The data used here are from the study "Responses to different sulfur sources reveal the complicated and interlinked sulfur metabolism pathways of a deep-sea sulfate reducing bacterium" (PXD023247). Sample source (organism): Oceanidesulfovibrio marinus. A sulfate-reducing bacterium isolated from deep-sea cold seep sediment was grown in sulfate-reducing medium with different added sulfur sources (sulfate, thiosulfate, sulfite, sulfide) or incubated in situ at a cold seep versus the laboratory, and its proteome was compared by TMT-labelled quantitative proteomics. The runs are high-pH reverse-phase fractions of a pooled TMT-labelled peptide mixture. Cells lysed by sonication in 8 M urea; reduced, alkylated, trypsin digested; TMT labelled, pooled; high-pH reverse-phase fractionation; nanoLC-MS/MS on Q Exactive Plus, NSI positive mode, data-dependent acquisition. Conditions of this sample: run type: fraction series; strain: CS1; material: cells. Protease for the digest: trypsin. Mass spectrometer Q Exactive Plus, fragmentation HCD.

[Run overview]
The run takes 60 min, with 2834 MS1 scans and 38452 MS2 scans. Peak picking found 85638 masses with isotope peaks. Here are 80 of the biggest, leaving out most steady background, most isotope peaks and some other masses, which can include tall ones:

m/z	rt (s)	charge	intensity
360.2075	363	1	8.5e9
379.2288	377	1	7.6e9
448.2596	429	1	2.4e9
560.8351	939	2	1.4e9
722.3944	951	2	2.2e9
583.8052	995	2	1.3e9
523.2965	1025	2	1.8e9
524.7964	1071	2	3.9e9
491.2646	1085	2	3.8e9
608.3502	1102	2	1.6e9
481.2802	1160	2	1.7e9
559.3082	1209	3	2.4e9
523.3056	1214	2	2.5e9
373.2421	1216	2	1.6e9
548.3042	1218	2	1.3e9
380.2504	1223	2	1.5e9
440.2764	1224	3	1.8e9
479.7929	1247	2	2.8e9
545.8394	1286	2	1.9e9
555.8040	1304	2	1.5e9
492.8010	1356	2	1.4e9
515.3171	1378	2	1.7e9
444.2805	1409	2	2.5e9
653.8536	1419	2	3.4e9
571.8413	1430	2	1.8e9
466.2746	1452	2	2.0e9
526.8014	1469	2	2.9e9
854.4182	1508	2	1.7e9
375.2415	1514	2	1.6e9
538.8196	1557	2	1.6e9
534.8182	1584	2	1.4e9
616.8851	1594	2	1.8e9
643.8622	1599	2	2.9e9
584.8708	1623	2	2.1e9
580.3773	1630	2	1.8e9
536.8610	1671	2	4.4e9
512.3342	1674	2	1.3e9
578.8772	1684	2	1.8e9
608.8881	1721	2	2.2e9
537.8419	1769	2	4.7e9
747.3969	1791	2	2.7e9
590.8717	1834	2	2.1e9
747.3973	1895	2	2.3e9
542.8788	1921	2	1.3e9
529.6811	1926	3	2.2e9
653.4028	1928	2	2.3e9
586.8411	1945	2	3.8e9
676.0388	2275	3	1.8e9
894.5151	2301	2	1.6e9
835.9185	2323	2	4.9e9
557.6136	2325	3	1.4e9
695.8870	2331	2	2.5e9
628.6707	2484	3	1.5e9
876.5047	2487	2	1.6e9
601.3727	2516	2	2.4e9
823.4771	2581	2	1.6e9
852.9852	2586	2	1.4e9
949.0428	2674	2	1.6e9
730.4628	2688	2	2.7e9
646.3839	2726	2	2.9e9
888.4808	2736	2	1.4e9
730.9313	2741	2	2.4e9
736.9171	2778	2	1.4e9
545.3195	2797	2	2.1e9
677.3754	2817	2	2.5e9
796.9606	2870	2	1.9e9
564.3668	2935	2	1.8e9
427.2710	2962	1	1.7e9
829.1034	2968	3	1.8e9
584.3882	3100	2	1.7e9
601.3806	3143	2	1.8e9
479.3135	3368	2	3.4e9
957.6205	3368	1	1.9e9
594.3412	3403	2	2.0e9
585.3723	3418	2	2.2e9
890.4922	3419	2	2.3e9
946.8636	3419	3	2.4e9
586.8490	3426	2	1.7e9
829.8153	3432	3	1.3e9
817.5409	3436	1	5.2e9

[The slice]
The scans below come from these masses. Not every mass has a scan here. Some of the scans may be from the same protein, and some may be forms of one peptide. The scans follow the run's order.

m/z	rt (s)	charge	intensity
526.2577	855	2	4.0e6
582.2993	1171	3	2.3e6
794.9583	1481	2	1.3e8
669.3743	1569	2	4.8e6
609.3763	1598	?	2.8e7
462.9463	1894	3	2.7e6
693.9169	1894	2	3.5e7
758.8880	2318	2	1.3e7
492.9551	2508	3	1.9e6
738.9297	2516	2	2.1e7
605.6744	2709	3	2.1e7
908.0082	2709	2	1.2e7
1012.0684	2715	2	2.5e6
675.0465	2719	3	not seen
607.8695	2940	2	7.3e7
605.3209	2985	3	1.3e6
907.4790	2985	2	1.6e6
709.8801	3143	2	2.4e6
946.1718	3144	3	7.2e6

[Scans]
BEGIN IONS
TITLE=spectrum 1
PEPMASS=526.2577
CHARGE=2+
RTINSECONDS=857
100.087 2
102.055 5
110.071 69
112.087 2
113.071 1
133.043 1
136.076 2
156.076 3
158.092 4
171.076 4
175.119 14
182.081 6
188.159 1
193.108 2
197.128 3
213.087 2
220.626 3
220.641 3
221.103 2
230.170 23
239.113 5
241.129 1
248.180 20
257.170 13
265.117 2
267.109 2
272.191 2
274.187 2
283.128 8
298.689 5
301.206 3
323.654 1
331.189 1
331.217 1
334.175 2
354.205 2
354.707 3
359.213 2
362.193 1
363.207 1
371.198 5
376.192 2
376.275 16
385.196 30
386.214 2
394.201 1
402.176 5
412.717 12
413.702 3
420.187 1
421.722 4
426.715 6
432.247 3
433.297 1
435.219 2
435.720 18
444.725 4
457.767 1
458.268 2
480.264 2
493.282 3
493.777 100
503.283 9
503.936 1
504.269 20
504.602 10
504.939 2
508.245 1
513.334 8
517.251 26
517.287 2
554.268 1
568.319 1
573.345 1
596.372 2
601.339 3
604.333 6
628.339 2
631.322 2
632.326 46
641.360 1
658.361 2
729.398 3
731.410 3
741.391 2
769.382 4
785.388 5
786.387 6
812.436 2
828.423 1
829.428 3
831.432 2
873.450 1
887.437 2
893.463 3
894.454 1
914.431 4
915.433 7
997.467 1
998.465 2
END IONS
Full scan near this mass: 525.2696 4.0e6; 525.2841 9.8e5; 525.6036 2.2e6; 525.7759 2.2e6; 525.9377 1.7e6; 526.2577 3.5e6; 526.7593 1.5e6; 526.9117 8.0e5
Sequences that fit:
#1 (tmt)-AMAEHTY (prob. 0.95)
What each peak is: [(102.055, "imm E"), (110.071, "imm H"), (136.076, "imm Y"), (182.081, "y1"), (230.170, "tag ion"), (265.117, "y2-H2O"), (283.128, "y2"), (301.206, "b1"), (376.192, "b5-H2O 2+"), (385.196, "b5 2+"), (402.176, "y3-H2O"), (420.187, "y3"), (426.715, "b6-H2O 2+"), (432.247, "b2"), (435.720, "b6 2+"), (503.283, "b3"), (517.251, "p-H2O 2+"), (604.333, "a4"), (632.326, "b4"), (741.391, "a5"), (769.382, "b5")]

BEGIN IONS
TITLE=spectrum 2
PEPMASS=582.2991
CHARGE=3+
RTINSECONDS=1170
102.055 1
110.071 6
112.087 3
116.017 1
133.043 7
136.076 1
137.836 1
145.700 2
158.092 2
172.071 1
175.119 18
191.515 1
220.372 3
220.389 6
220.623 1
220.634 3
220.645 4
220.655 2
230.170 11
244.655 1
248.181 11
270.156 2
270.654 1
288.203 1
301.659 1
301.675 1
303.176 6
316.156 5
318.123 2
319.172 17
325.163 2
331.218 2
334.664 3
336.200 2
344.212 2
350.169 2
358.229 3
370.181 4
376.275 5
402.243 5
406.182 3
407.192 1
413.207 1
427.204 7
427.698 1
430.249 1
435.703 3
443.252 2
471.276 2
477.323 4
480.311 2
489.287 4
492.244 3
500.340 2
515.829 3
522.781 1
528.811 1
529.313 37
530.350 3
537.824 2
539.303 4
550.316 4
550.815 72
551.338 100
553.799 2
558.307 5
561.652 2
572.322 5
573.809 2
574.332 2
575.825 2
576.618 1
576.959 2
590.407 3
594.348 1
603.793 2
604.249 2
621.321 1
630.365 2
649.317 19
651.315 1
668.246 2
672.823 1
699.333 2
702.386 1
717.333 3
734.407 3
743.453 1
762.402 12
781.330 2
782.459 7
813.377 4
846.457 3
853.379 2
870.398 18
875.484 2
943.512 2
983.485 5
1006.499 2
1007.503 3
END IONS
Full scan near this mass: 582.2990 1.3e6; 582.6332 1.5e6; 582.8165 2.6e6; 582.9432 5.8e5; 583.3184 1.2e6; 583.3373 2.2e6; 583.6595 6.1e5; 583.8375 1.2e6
Sequences that fit:
#1 (tmt)-TGTC(cam)LLGNC(cam)HVQR (prob. 0.99)
What each peak is: [(110.071, "imm H"), (112.087, "imm R-NH3"), (133.043, "imm C(cam)"), (158.092, "y1-NH3"), (175.119, "y1"), (230.170, "tag ion"), (270.156, "y4 2+"), (303.176, "y2"), (331.218, "b1"), (350.169, "y5 2+"), (402.243, "y3"), (407.192, "y6 2+"), (435.703, "y7 2+"), (471.276, "b3-H2O"), (489.287, "b3"), (492.244, "y8 2+"), (539.303, "y4"), (576.618, "p-NH3 3+"), (621.321, "a4"), (649.317, "b4"), (699.333, "y5"), (734.407, "a5"), (762.402, "b5"), (813.377, "y6"), (853.379, "y7-NH3"), (870.398, "y7"), (875.484, "b6"), (983.485, "y8")]

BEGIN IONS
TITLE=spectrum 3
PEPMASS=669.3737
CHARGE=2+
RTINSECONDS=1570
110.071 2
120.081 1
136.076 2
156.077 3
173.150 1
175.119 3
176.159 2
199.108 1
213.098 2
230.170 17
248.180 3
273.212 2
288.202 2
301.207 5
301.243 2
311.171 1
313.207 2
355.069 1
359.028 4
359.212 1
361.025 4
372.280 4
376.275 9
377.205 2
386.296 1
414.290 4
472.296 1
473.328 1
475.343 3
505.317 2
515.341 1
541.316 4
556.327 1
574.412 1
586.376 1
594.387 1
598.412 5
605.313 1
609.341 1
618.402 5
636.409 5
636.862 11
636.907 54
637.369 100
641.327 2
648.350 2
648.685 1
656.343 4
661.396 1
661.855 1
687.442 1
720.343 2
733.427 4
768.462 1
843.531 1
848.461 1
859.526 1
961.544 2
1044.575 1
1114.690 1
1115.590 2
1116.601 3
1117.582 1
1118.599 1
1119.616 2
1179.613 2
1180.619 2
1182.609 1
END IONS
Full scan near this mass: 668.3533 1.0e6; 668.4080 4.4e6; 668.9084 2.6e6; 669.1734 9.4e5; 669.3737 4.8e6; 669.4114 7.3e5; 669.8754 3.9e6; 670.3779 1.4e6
Sequences that fit:
#1 (tmt)-M(ox)IDDIEK(tmt) (prob. 0.90)
What each peak is: [(230.170, "tag ion"), (376.275, "y1"), (377.205, "b1"), (505.317, "y2"), (541.316, "b3-CH4SO"), (605.313, "b3"), (618.402, "y3"), (637.369, "p-CH4SO 2+"), (656.343, "b4-CH4SO"), (720.343, "b4"), (733.427, "y4"), (848.461, "y5"), (961.544, "y6")]

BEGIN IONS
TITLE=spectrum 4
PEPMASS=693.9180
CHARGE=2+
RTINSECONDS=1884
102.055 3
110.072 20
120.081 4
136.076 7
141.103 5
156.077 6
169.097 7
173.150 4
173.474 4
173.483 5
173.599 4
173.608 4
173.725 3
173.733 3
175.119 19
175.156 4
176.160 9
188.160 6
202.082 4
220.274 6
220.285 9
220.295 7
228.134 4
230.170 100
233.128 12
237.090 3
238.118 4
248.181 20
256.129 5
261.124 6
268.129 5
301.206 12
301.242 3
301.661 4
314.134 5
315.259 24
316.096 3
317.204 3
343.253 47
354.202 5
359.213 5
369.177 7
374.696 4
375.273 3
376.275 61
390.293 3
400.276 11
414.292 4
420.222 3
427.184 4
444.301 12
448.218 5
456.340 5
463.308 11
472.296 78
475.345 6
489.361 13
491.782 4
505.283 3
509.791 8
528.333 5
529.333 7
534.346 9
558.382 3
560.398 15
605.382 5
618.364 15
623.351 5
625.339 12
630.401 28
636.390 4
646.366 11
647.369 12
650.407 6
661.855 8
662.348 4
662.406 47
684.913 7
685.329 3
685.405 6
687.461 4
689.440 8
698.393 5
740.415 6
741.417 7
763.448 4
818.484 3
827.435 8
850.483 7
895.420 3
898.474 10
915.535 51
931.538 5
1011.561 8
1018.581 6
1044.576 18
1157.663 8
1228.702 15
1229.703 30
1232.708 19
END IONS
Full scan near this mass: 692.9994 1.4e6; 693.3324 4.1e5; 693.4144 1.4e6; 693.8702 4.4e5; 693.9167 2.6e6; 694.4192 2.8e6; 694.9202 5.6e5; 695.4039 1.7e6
Sequences that fit:
#1 (tmt)-IEPEEAIK(tmt) (prob. 0.99)
What each peak is: [(102.055, "imm E"), (230.170, "tag ion"), (315.259, "a1"), (343.253, "b1"), (376.275, "y1"), (427.184, "internal-PEEA"), (444.301, "a2"), (472.296, "b2"), (489.361, "y2"), (560.398, "y3"), (684.913, "p-H2O 2+"), (685.405, "p-NH3 2+"), (689.440, "y4"), (698.393, "b4"), (818.484, "y5"), (827.435, "b5"), (898.474, "b6"), (915.535, "y6"), (1011.561, "b7"), (1044.576, "y7")]

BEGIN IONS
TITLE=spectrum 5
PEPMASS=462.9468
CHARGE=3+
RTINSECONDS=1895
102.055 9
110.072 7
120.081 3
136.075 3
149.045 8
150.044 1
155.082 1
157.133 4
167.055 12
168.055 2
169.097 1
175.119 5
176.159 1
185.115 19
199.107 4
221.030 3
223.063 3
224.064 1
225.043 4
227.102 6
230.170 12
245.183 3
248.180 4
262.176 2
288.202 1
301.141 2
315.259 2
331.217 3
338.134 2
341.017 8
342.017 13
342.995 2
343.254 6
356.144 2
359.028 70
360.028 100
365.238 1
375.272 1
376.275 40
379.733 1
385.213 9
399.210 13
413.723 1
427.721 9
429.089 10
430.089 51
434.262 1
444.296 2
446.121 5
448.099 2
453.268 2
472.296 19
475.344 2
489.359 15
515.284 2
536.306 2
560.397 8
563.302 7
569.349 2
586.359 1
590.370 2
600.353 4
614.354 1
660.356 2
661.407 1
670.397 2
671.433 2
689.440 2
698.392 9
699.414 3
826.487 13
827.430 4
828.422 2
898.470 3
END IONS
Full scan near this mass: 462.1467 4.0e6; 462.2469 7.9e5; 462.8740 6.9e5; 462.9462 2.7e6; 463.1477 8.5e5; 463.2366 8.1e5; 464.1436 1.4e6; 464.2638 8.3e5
Same neutral mass as scan 4, at another charge and at about the same time. Recurring here: that scan's b2, b4, b5, b6, y1, y2, y3 and y4.
Sequences that fit:
#1 (tmt)-IEPEEAIK(tmt) (prob. 0.99)
What each peak is: [(102.055, "imm E"), (230.170, "tag ion"), (245.183, "y2 2+"), (315.259, "a1"), (338.134, "internal-EPE-H2O"), (343.254, "b1"), (356.144, "internal-EPE"), (376.275, "y1"), (472.296, "b2"), (489.359, "y2"), (560.397, "y3"), (569.349, "b3"), (670.397, "a4"), (671.433, "y4-H2O"), (689.440, "y4"), (698.392, "b4"), (827.430, "b5"), (898.470, "b6")]

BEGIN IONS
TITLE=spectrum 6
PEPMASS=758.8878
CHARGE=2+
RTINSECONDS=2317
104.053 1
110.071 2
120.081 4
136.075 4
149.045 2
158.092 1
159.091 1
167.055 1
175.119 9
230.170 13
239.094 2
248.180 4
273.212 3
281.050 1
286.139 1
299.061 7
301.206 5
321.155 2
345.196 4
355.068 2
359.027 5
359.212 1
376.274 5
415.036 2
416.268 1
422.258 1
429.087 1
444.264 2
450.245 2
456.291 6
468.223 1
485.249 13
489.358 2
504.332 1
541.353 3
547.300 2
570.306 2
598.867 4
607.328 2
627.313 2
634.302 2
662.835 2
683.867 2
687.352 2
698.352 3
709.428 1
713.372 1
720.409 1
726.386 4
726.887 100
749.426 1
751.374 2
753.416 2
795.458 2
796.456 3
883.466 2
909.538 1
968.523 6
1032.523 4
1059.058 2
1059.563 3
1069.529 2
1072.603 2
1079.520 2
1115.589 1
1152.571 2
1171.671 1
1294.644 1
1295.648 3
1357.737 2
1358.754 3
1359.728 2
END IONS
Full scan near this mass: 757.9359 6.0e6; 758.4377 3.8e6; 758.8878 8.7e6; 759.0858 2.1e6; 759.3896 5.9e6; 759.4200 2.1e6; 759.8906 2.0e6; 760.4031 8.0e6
Sequences that fit:
#1 (tmt)-AM(ox)GEIGLDFYR (prob. 0.99)
What each peak is: [(104.053, "imm M"), (120.081, "imm F"), (136.075, "imm Y"), (158.092, "y1-NH3"), (175.119, "y1"), (230.170, "tag ion"), (273.212, "a1"), (301.206, "b1"), (321.155, "y2-NH3"), (468.223, "y3-NH3"), (485.249, "y3"), (570.306, "b4-CH4SO"), (634.302, "b4"), (726.887, "p-CH4SO 2+"), (883.466, "y7"), (968.523, "b8-CH4SO"), (1032.523, "b8"), (1069.529, "y9"), (1115.589, "b9-CH4SO"), (1152.571, "y10-CH4SO")]

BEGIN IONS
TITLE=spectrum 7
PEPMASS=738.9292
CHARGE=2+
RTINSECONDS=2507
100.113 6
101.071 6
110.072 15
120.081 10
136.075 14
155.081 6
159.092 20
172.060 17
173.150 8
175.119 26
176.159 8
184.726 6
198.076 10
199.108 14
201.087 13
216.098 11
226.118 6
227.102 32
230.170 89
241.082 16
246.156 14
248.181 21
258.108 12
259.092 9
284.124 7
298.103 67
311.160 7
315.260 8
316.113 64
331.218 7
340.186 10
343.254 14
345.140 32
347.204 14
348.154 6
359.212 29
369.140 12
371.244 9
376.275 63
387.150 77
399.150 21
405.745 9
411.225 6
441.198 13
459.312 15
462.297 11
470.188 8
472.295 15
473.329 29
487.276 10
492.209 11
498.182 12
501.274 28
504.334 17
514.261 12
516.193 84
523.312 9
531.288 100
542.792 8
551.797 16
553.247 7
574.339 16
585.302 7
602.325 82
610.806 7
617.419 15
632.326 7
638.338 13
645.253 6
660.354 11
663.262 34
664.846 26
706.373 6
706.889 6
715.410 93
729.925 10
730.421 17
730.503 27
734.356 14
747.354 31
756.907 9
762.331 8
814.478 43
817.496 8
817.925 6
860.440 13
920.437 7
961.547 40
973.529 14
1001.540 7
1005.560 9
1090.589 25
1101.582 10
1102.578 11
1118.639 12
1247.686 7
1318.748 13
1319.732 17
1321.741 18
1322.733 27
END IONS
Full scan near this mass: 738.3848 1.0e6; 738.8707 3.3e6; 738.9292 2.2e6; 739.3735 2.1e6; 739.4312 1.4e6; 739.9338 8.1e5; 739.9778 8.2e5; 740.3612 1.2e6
Sequences that fit:
#1 (tmt)-ELC(cam)DILQK(tmt) (prob. 0.90)
What each peak is: [(101.071, "imm Q"), (230.170, "tag ion"), (331.218, "a1"), (359.212, "b1"), (376.275, "y1"), (472.295, "b2"), (504.334, "y2"), (617.419, "y3"), (632.326, "b3"), (729.925, "p-H2O 2+"), (730.421, "p-NH3 2+"), (730.503, "y4"), (747.354, "b4"), (860.440, "b5"), (973.529, "b6"), (1005.560, "y6"), (1101.582, "b7"), (1102.578, "b7 M+1"), (1118.639, "y7")]

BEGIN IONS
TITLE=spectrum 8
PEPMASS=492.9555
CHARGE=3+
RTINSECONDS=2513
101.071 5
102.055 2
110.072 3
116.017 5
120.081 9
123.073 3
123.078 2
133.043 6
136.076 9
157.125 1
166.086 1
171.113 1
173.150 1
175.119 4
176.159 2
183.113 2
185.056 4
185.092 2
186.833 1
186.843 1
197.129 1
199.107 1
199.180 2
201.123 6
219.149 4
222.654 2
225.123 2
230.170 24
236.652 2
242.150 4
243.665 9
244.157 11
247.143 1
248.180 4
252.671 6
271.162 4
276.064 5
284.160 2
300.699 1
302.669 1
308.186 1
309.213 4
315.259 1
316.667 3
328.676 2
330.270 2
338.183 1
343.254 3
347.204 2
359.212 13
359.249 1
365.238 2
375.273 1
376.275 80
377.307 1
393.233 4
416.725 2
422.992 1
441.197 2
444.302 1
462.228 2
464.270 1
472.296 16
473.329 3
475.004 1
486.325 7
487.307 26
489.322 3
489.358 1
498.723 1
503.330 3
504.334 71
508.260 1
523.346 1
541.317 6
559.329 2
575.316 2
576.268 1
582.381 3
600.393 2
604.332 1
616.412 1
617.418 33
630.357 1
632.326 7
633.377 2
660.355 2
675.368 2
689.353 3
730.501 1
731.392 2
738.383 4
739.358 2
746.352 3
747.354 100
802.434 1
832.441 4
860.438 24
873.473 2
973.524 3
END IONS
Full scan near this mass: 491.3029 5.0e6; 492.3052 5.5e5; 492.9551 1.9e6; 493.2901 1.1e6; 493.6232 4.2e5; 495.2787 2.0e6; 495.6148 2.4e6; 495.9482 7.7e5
Same neutral mass as scan 7, at another charge and at about the same time. Recurring here: scan 7's b3, b4, b5, b6, y1, y2, y3 and y4.
Sequences that fit:
#1 (tmt)-ELC(cam)DILQK(tmt) (prob. 0.99)
What each peak is: [(101.071, "imm Q"), (102.055, "imm E"), (133.043, "imm C(cam)"), (230.170, "tag ion"), (242.150, "internal-LQ"), (244.157, "y2-NH3 2+"), (252.671, "y2 2+"), (276.064, "internal-C(cam)D"), (300.699, "y3-NH3 2+"), (309.213, "y3 2+"), (359.212, "b1"), (359.249, "y1-NH3"), (376.275, "y1"), (444.302, "a2"), (472.296, "b2"), (486.325, "y2-H2O"), (487.307, "y2-NH3"), (504.334, "y2"), (600.393, "y3-NH3"), (604.332, "a3"), (617.418, "y3"), (632.326, "b3"), (730.501, "y4"), (747.354, "b4"), (832.441, "a5"), (860.438, "b5"), (973.524, "b6")]

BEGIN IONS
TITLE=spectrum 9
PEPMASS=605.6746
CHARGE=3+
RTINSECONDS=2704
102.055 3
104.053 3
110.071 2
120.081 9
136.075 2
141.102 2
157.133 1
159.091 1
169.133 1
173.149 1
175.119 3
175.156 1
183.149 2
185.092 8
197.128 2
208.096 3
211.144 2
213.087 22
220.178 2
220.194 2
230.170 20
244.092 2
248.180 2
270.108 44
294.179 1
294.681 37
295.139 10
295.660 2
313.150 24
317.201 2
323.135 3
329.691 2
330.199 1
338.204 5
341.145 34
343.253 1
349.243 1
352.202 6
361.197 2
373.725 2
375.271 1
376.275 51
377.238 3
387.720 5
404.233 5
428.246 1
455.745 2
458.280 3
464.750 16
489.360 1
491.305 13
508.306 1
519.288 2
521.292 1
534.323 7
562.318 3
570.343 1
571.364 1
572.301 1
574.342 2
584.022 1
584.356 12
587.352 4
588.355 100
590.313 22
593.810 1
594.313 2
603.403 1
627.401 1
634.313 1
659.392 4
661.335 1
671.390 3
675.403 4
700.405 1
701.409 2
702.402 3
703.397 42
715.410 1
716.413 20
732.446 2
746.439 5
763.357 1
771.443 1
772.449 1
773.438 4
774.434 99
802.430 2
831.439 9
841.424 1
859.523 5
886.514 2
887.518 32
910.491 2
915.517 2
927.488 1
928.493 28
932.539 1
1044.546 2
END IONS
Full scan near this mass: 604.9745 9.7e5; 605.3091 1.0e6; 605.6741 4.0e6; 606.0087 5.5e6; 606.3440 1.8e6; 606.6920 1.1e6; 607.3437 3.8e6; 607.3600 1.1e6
Sequences that fit:
#1 (tmt)-SSWLAIPDGAPDK(tmt) (prob. 0.99)
What each peak is: [(159.091, "imm W"), (183.149, "internal-IP-CO"), (185.092, "internal-PD-CO"), (211.144, "internal-IP"), (213.087, "internal-PD"), (230.170, "tag ion"), (244.092, "internal-DGA"), (270.108, "internal-PDG"), (294.681, "y3 2+"), (317.201, "b1"), (330.199, "y4 2+"), (341.145, "internal-PDGA"), (376.275, "y1"), (404.233, "b2"), (455.745, "y7-H2O 2+"), (464.750, "y7 2+"), (491.305, "y2"), (521.292, "y8 2+"), (562.318, "a3"), (570.343, "y3-H2O"), (572.301, "b3-H2O"), (588.355, "y3"), (590.313, "b3"), (659.392, "y4"), (675.403, "a4"), (703.397, "b4"), (716.413, "y5"), (746.439, "a5"), (774.434, "b5"), (831.439, "y6"), (859.523, "a6"), (887.518, "b6"), (910.491, "y7-H2O"), (928.493, "y7")]

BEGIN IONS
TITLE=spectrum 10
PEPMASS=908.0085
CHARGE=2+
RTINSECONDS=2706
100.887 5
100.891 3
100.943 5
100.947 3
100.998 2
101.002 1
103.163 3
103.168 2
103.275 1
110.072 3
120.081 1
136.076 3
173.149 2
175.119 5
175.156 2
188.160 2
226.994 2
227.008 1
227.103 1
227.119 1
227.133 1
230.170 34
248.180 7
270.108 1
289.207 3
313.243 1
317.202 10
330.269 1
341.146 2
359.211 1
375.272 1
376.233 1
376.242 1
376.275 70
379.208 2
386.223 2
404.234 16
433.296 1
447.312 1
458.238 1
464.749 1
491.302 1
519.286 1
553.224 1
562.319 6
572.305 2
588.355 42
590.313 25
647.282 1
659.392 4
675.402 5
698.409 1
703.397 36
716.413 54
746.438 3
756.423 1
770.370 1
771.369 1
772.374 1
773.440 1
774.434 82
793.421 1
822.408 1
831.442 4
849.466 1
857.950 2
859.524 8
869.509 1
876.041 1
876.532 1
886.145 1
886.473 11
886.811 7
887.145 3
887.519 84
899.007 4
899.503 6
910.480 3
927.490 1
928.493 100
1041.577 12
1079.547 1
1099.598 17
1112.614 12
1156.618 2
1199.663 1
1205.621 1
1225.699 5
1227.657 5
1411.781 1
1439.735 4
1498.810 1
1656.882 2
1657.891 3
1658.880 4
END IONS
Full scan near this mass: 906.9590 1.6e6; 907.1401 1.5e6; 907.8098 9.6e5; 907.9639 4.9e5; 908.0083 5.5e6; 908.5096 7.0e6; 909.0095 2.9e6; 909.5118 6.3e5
Same neutral mass as scan 9, in a different charge state and at about the same time. Shared peaks include that scan's y1, y2, y3, y4, y5, y6, y7 and y7 2+.
Sequences that fit:
#1 (tmt)-SSWLAIPDGAPDK(tmt) (prob. 0.99)
What each peak is: [(230.170, "tag ion"), (270.108, "internal-PDG"), (289.207, "a1"), (317.202, "b1"), (341.146, "internal-PDGA"), (376.242, "a2"), (376.275, "y1"), (386.223, "b2-H2O"), (404.234, "b2"), (458.238, "internal-SWLA"), (464.749, "y7 2+"), (491.302, "y2"), (553.224, "internal-PDGAPD"), (562.319, "a3"), (572.305, "b3-H2O"), (588.355, "y3"), (590.313, "b3"), (659.392, "y4"), (675.402, "a4"), (698.409, "y5-H2O"), (703.397, "b4"), (716.413, "y5"), (746.438, "a5"), (756.423, "b5-H2O"), (774.434, "b5"), (831.442, "y6"), (859.524, "a6"), (869.509, "b6-H2O"), (887.519, "b6"), (899.007, "p-H2O 2+"), (899.503, "p-H2O 2+ M+1"), (910.480, "y7-H2O"), (928.493, "y7"), (1041.577, "y8"), (1099.598, "b8"), (1112.614, "y9"), (1156.618, "b9"), (1199.663, "a10"), (1225.699, "y10"), (1227.657, "b10"), (1411.781, "y11"), (1439.735, "b12"), (1498.810, "y12")]

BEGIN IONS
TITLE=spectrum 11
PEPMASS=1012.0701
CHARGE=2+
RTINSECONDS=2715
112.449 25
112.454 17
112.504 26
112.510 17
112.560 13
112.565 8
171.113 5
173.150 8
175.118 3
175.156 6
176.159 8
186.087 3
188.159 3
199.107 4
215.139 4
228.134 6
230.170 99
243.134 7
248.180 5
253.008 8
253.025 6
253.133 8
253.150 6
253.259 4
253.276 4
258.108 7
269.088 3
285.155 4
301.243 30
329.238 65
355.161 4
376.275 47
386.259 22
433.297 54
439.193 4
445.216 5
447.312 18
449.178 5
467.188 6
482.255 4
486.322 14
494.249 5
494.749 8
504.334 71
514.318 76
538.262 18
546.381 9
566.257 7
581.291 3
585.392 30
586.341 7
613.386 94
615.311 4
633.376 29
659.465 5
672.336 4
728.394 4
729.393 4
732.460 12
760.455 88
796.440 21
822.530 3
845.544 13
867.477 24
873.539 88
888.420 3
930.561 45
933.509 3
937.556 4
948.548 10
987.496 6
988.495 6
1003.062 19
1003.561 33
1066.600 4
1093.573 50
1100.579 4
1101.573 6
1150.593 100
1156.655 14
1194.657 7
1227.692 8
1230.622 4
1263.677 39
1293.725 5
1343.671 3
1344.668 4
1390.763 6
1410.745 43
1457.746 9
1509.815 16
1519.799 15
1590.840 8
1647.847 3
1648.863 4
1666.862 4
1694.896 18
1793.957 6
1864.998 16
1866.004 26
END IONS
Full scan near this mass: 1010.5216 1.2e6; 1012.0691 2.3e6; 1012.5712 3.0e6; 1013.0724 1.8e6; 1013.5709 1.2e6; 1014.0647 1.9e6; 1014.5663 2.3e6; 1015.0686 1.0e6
Sequences that fit:
#1 (tmt)-VGQVFLGPEAYEAGK(tmt) (prob. 0.99)
What each peak is: [(171.113, "internal-LG"), (186.087, "internal-GQ"), (228.134, "internal-QV"), (230.170, "tag ion"), (258.108, "internal-EAG"), (285.155, "internal-GQV"), (301.243, "a1"), (329.238, "b1"), (355.161, "internal-GPEA"), (376.275, "y1"), (386.259, "b2"), (433.297, "y2"), (486.322, "a3"), (504.334, "y3"), (514.318, "b3"), (585.392, "a4"), (613.386, "b4"), (633.376, "y4"), (732.460, "a5"), (760.455, "b5"), (796.440, "y5"), (845.544, "a6"), (867.477, "y6"), (873.539, "b6"), (930.561, "b7"), (1003.062, "p-H2O 2+"), (1003.561, "p-NH3 2+"), (1093.573, "y8"), (1150.593, "y9"), (1156.655, "b9"), (1227.692, "b10"), (1263.677, "y10"), (1390.763, "b11"), (1410.745, "y11"), (1509.815, "y12"), (1519.799, "b12"), (1590.840, "b13"), (1647.847, "b14"), (1648.863, "b14 M+1"), (1694.896, "y14")]

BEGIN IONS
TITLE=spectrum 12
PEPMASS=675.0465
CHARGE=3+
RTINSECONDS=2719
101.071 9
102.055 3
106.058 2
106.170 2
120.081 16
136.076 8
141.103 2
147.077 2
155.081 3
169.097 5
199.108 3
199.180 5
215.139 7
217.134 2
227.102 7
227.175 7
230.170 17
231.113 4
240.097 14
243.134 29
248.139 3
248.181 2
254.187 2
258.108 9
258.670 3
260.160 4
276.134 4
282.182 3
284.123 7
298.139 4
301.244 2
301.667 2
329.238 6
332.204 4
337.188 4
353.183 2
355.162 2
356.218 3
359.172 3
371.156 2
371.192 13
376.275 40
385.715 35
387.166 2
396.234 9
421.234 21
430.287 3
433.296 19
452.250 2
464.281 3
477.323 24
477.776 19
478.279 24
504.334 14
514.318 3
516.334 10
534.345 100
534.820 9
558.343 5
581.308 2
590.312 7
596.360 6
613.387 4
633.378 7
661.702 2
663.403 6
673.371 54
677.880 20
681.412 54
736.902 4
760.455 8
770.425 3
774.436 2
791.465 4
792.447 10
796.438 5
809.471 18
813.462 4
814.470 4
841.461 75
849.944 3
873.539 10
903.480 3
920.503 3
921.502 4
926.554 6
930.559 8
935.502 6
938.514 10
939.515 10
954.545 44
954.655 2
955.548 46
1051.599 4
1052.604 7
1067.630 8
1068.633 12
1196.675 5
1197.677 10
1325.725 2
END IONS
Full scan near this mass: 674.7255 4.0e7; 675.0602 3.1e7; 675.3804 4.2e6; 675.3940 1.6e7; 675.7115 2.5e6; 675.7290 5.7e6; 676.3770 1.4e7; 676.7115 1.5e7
The same neutral mass as scan 11, in a different charge state and at about the same time. The peaks in common include that scan's b5, b6, b7, y1, y2, y3, y4 and y5.
Sequences that fit:
#1 (tmt)-VGQVFLGPEAYEAGK(tmt) (prob. 0.90)
What each peak is: [(101.071, "imm Q"), (102.055, "imm E"), (120.081, "imm F"), (136.076, "imm Y"), (230.170, "tag ion"), (301.244, "a1"), (329.238, "b1"), (376.275, "y1"), (433.296, "y2"), (504.334, "y3"), (514.318, "b3"), (596.360, "b4-NH3"), (613.387, "b4"), (633.378, "y4"), (760.455, "b5"), (796.438, "y5"), (873.539, "b6"), (930.559, "b7")]

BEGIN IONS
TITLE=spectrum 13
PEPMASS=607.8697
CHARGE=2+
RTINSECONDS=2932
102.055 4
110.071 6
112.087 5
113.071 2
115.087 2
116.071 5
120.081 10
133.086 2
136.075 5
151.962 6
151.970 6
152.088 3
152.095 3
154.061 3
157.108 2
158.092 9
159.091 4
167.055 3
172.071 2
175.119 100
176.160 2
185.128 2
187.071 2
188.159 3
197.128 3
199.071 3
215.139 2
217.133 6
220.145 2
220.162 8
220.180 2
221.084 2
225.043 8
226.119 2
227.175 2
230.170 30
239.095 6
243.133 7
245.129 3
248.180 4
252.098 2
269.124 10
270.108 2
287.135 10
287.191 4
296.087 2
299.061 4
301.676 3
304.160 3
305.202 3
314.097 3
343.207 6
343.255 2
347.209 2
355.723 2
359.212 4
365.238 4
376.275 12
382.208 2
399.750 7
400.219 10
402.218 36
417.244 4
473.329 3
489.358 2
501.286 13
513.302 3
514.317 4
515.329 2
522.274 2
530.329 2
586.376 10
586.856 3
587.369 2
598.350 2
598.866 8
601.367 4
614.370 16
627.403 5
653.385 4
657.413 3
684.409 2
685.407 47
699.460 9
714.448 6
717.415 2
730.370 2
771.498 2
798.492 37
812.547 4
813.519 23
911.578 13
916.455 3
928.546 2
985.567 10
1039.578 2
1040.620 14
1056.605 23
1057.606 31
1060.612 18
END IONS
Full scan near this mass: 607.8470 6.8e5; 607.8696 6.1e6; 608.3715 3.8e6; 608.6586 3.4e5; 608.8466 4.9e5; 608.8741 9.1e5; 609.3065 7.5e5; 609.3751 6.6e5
Sequences that fit:
#1 (tmt)-GDVLALLER (prob. 0.99)
What each peak is: [(102.055, "imm E"), (112.087, "imm R-NH3"), (157.108, "y1-H2O"), (158.092, "y1-NH3"), (175.119, "y1"), (185.128, "internal-LA"), (215.139, "internal-LE-CO"), (227.175, "internal-LL"), (230.170, "tag ion"), (243.133, "internal-LE"), (287.135, "y2-NH3"), (287.191, "b1"), (304.160, "y2"), (400.219, "y3-NH3"), (402.218, "b2"), (417.244, "y3"), (501.286, "b3"), (513.302, "y4-NH3"), (530.329, "y4"), (586.376, "a4"), (598.866, "p-H2O 2+"), (601.367, "y5"), (614.370, "b4"), (657.413, "a5"), (685.407, "b5"), (714.448, "y6"), (798.492, "b6"), (813.519, "y7"), (911.578, "b7"), (928.546, "y8"), (1040.620, "b8")]

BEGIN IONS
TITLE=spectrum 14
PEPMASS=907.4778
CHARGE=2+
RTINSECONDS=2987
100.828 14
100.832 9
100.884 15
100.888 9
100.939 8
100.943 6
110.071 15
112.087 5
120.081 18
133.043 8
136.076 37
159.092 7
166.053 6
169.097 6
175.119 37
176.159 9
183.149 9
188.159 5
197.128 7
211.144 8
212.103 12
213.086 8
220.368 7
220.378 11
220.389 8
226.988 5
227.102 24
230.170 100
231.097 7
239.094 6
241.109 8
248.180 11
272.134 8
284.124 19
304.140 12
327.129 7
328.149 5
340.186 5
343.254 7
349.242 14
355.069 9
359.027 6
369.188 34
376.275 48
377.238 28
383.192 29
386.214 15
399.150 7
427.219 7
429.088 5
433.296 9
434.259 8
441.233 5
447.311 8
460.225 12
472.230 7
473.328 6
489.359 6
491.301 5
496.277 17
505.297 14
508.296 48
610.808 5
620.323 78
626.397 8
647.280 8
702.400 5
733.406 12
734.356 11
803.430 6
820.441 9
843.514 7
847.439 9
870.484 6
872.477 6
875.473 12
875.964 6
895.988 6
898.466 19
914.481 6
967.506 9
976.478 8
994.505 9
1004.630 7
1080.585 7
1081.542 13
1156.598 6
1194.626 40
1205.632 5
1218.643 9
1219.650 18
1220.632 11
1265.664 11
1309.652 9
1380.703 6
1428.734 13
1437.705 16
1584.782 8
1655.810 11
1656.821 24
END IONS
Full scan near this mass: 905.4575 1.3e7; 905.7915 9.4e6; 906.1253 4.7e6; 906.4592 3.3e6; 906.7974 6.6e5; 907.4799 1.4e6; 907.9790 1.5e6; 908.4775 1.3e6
Sequences that fit:
#1 (tmt)-FGADISFLGAGYPNR (prob. 0.99)
What each peak is: [(112.087, "imm R-NH3"), (120.081, "imm F"), (136.076, "imm Y"), (175.119, "y1"), (230.170, "tag ion"), (272.134, "y2-NH3"), (349.242, "a1"), (369.188, "y3-NH3"), (377.238, "b1"), (386.214, "y3"), (434.259, "b2"), (505.297, "b3"), (620.323, "b4"), (733.406, "b5"), (734.356, "y7"), (820.441, "b6"), (847.439, "y8"), (898.466, "p-H2O 2+"), (967.506, "b7"), (994.505, "y9"), (1080.585, "b8"), (1081.542, "y10"), (1194.626, "y11"), (1265.664, "b11"), (1309.652, "y12"), (1428.734, "b12"), (1437.705, "y14")]

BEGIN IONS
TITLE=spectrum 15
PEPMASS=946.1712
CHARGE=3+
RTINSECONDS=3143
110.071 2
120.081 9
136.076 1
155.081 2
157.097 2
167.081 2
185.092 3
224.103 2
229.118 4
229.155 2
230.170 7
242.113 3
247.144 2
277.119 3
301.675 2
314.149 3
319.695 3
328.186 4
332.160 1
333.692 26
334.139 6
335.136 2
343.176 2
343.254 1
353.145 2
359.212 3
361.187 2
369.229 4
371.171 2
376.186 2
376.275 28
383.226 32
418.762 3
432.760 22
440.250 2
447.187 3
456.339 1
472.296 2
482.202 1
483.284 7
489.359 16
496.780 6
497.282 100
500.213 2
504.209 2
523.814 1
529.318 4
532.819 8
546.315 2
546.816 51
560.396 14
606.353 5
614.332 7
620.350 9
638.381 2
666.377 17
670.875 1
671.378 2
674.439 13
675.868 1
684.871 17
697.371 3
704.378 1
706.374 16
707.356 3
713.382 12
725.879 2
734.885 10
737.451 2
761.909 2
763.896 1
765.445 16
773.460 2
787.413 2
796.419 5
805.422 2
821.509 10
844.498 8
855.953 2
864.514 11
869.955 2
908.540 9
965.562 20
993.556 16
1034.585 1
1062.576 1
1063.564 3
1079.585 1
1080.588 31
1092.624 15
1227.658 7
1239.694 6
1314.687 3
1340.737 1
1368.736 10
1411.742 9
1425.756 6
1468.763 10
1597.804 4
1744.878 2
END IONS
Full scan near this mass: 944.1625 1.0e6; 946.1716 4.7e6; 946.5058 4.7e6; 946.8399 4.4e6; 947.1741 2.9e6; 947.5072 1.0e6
Sequences that fit:
#1 (tmt)-ELGHVVEVFEGPSFN(deam)GSFNALK(tmt) (prob. 0.99)
What each peak is: [(110.071, "imm H"), (120.081, "imm F"), (155.081, "internal-GP"), (157.097, "internal-PS-CO"), (167.081, "internal-PS-H2O"), (185.092, "internal-PS"), (224.103, "internal-GPS-H2O"), (229.118, "internal-VE"), (230.170, "tag ion"), (242.113, "internal-GPS"), (247.144, "internal-VF"), (277.119, "internal-FE"), (314.149, "internal-PSF-H2O"), (328.186, "internal-VVE"), (332.160, "internal-PSF"), (333.692, "b4 2+"), (334.139, "internal-FEG"), (359.212, "b1"), (376.186, "internal-EVF"), (376.275, "y1"), (383.226, "b5 2+"), (432.760, "b6 2+"), (447.187, "internal-PSFN(deam)"), (472.296, "b2"), (483.284, "y7 2+"), (489.359, "y2"), (497.282, "b7 2+"), (504.209, "internal-PSFN(deam)G"), (529.318, "b3"), (546.816, "b8 2+"), (560.396, "y3"), (614.332, "y9 2+"), (620.350, "b9 2+"), (638.381, "a4"), (666.377, "b4"), (674.439, "y4"), (675.868, "b10-H2O 2+"), (684.871, "b10 2+"), (697.371, "y11-H2O 2+"), (704.378, "b11-H2O 2+"), (706.374, "y11 2+"), (713.382, "b11 2+"), (725.879, "y12-H2O 2+"), (734.885, "y12 2+"), (737.451, "a5"), (761.909, "b12 2+"), (765.445, "b5"), (796.419, "b13-H2O 2+"), (805.422, "b13 2+"), (821.509, "y5"), (864.514, "b6"), (869.955, "b14-H2O 2+"), (908.540, "y6"), (965.562, "y7"), (993.556, "b7"), (1062.576, "y8-H2O"), (1063.564, "y8-NH3"), (1080.588, "y8"), (1092.624, "b8"), (1227.658, "y9"), (1239.694, "b9"), (1314.687, "y10"), (1340.737, "a10"), (1368.736, "b10"), (1411.742, "y11"), (1425.756, "b11"), (1468.763, "y12"), (1597.804, "y13"), (1744.878, "y14")]

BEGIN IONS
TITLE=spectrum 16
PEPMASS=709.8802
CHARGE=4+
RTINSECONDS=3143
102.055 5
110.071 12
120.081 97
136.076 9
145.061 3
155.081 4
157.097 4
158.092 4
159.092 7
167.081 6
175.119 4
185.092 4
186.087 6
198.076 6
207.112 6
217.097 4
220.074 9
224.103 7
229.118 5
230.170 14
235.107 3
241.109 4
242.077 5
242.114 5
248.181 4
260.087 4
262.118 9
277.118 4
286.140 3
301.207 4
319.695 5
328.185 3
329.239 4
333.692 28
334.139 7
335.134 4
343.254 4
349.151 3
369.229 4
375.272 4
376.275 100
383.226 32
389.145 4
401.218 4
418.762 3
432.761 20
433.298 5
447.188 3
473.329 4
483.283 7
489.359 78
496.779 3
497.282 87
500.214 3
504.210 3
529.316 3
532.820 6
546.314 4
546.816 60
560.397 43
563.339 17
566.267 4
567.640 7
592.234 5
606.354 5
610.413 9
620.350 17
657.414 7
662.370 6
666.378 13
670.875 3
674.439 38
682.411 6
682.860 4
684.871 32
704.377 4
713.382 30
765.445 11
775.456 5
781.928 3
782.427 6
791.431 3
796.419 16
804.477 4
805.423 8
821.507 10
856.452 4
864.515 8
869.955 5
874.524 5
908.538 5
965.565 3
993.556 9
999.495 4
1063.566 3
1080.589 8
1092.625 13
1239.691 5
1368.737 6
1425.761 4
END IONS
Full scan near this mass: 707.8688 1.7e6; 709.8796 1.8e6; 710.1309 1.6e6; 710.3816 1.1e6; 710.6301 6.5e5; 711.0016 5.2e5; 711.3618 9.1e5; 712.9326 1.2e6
The same neutral mass as scan 15, in a different charge state and at about the same time. Shared peaks include scan 15's y2, y3, y4, y5, y6, y7, y7 2+ and y8.
Sequences that fit:
#1 (tmt)-ELGHVVEVFEGPSFN(deam)GSFNALK(tmt) (prob. 0.90)
What each peak is: [(102.055, "imm E"), (110.071, "imm H"), (120.081, "imm F"), (145.061, "internal-GS"), (155.081, "internal-GP"), (157.097, "internal-PS-CO"), (158.092, "internal-NA-CO"), (167.081, "internal-PS-H2O"), (185.092, "internal-PS"), (186.087, "internal-NA"), (207.112, "internal-SF-CO"), (217.097, "internal-SF-H2O"), (224.103, "internal-GPS-H2O"), (229.118, "internal-VE"), (230.170, "tag ion"), (235.107, "internal-SF"), (242.077, "internal-N(deam)GS-H2O"), (242.114, "internal-GPS"), (260.087, "internal-N(deam)GS"), (262.118, "internal-FN"), (277.118, "internal-FE"), (328.185, "internal-VVE"), (333.692, "b4 2+"), (334.139, "internal-FEG"), (349.151, "internal-SFN"), (376.275, "y1"), (383.226, "b5 2+"), (432.761, "b6 2+"), (447.188, "internal-PSFN(deam)"), (483.283, "y7 2+"), (489.359, "y2"), (497.282, "b7 2+"), (504.210, "internal-PSFN(deam)G"), (529.316, "b3"), (546.816, "b8 2+"), (560.397, "y3"), (620.350, "b9 2+"), (657.414, "y4-NH3"), (666.378, "b4"), (674.439, "y4"), (684.871, "b10 2+"), (704.377, "b11-H2O 2+"), (713.382, "b11 2+"), (765.445, "b5"), (796.419, "b13-H2O 2+"), (804.477, "y5-NH3"), (805.423, "b13 2+"), (821.507, "y5"), (864.515, "b6"), (869.955, "b14-H2O 2+"), (908.538, "y6"), (965.565, "y7"), (993.556, "b7"), (999.495, "b17-H2O 2+"), (1063.566, "y8-NH3"), (1080.589, "y8"), (1092.625, "b8"), (1239.691, "b9"), (1368.737, "b10"), (1425.761, "b11")]

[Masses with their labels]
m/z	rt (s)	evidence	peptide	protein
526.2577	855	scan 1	(tmt)-AMAEHTY	Spore protein YkvP/CgeB glycosyl transferase-like domain-containing protein (A0A6P1ZIG8)
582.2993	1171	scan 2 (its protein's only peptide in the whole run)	(tmt)-TGTC(cam)LLGNC(cam)HVQR	DUF3795 domain-containing protein (A0A6P1ZJD8) (rests on one peptide)
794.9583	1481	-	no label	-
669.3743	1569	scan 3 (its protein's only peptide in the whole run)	(tmt)-M(ox)IDDIEK(tmt)	CinA family protein (A0ABX6NGF2) (rests on one peptide)
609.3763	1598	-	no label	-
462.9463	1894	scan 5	(tmt)-IEPEEAIK(tmt)	Spore protein YkvP/CgeB glycosyl transferase-like domain-containing protein (A0A6P1ZIG8)
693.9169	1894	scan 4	(tmt)-IEPEEAIK(tmt)	Spore protein YkvP/CgeB glycosyl transferase-like domain-containing protein (A0A6P1ZIG8)
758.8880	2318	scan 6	(tmt)-AM(ox)GEIGLDFYR	TatD family deoxyribonuclease (A0ABX6NLF5)
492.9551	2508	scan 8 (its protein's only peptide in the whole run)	(tmt)-ELC(cam)DILQK(tmt)	Uncharacterized protein (A0ABX6NI20) (rests on one peptide)
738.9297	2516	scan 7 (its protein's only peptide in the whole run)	(tmt)-ELC(cam)DILQK(tmt)	Uncharacterized protein (A0ABX6NI20) (rests on one peptide)
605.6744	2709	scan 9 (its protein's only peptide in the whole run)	(tmt)-SSWLAIPDGAPDK(tmt)	DUF3089 domain-containing protein (A0A6P1ZFI6) (rests on one peptide)
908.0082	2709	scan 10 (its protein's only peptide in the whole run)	(tmt)-SSWLAIPDGAPDK(tmt)	DUF3089 domain-containing protein (A0A6P1ZFI6) (rests on one peptide)
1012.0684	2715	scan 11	(tmt)-VGQVFLGPEAYEAGK(tmt)	TatD family deoxyribonuclease (A0ABX6NLF5)
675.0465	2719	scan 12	(tmt)-VGQVFLGPEAYEAGK(tmt)	TatD family deoxyribonuclease (A0ABX6NLF5)
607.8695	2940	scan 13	(tmt)-GDVLALLER	Spore protein YkvP/CgeB glycosyl transferase-like domain-containing protein (A0A6P1ZIG8)
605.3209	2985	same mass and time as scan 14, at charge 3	(tmt)-FGADISFLGAGYPNR	Spore protein YkvP/CgeB glycosyl transferase-like domain-containing protein (A0A6P1ZIG8)
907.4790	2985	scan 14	(tmt)-FGADISFLGAGYPNR	Spore protein YkvP/CgeB glycosyl transferase-like domain-containing protein (A0A6P1ZIG8)
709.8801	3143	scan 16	(tmt)-ELGHVVEVFEGPSFN(deam)GSFNALK(tmt)	Spore protein YkvP/CgeB glycosyl transferase-like domain-containing protein (A0A6P1ZIG8)
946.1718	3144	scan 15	(tmt)-ELGHVVEVFEGPSFN(deam)GSFNALK(tmt)	Spore protein YkvP/CgeB glycosyl transferase-like domain-containing protein (A0A6P1ZIG8)

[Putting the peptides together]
- Scans 1, 4, 5, 13, 14, 15 and 16: 5 peptides of Spore protein YkvP/CgeB glycosyl transferase-like domain-containing protein (DQK91_06600, A0A6P1ZIG8). These scans cover residues 33-54, 182-196, 232-239, 331-337 and 377-385 of its 433 residues.
- Scans 6, 11 and 12: 2 peptides of TatD family deoxyribonuclease (E8L03_17085, A0ABX6NLF5). These scans cover residues 53-67 and 110-120 of its 281 residues.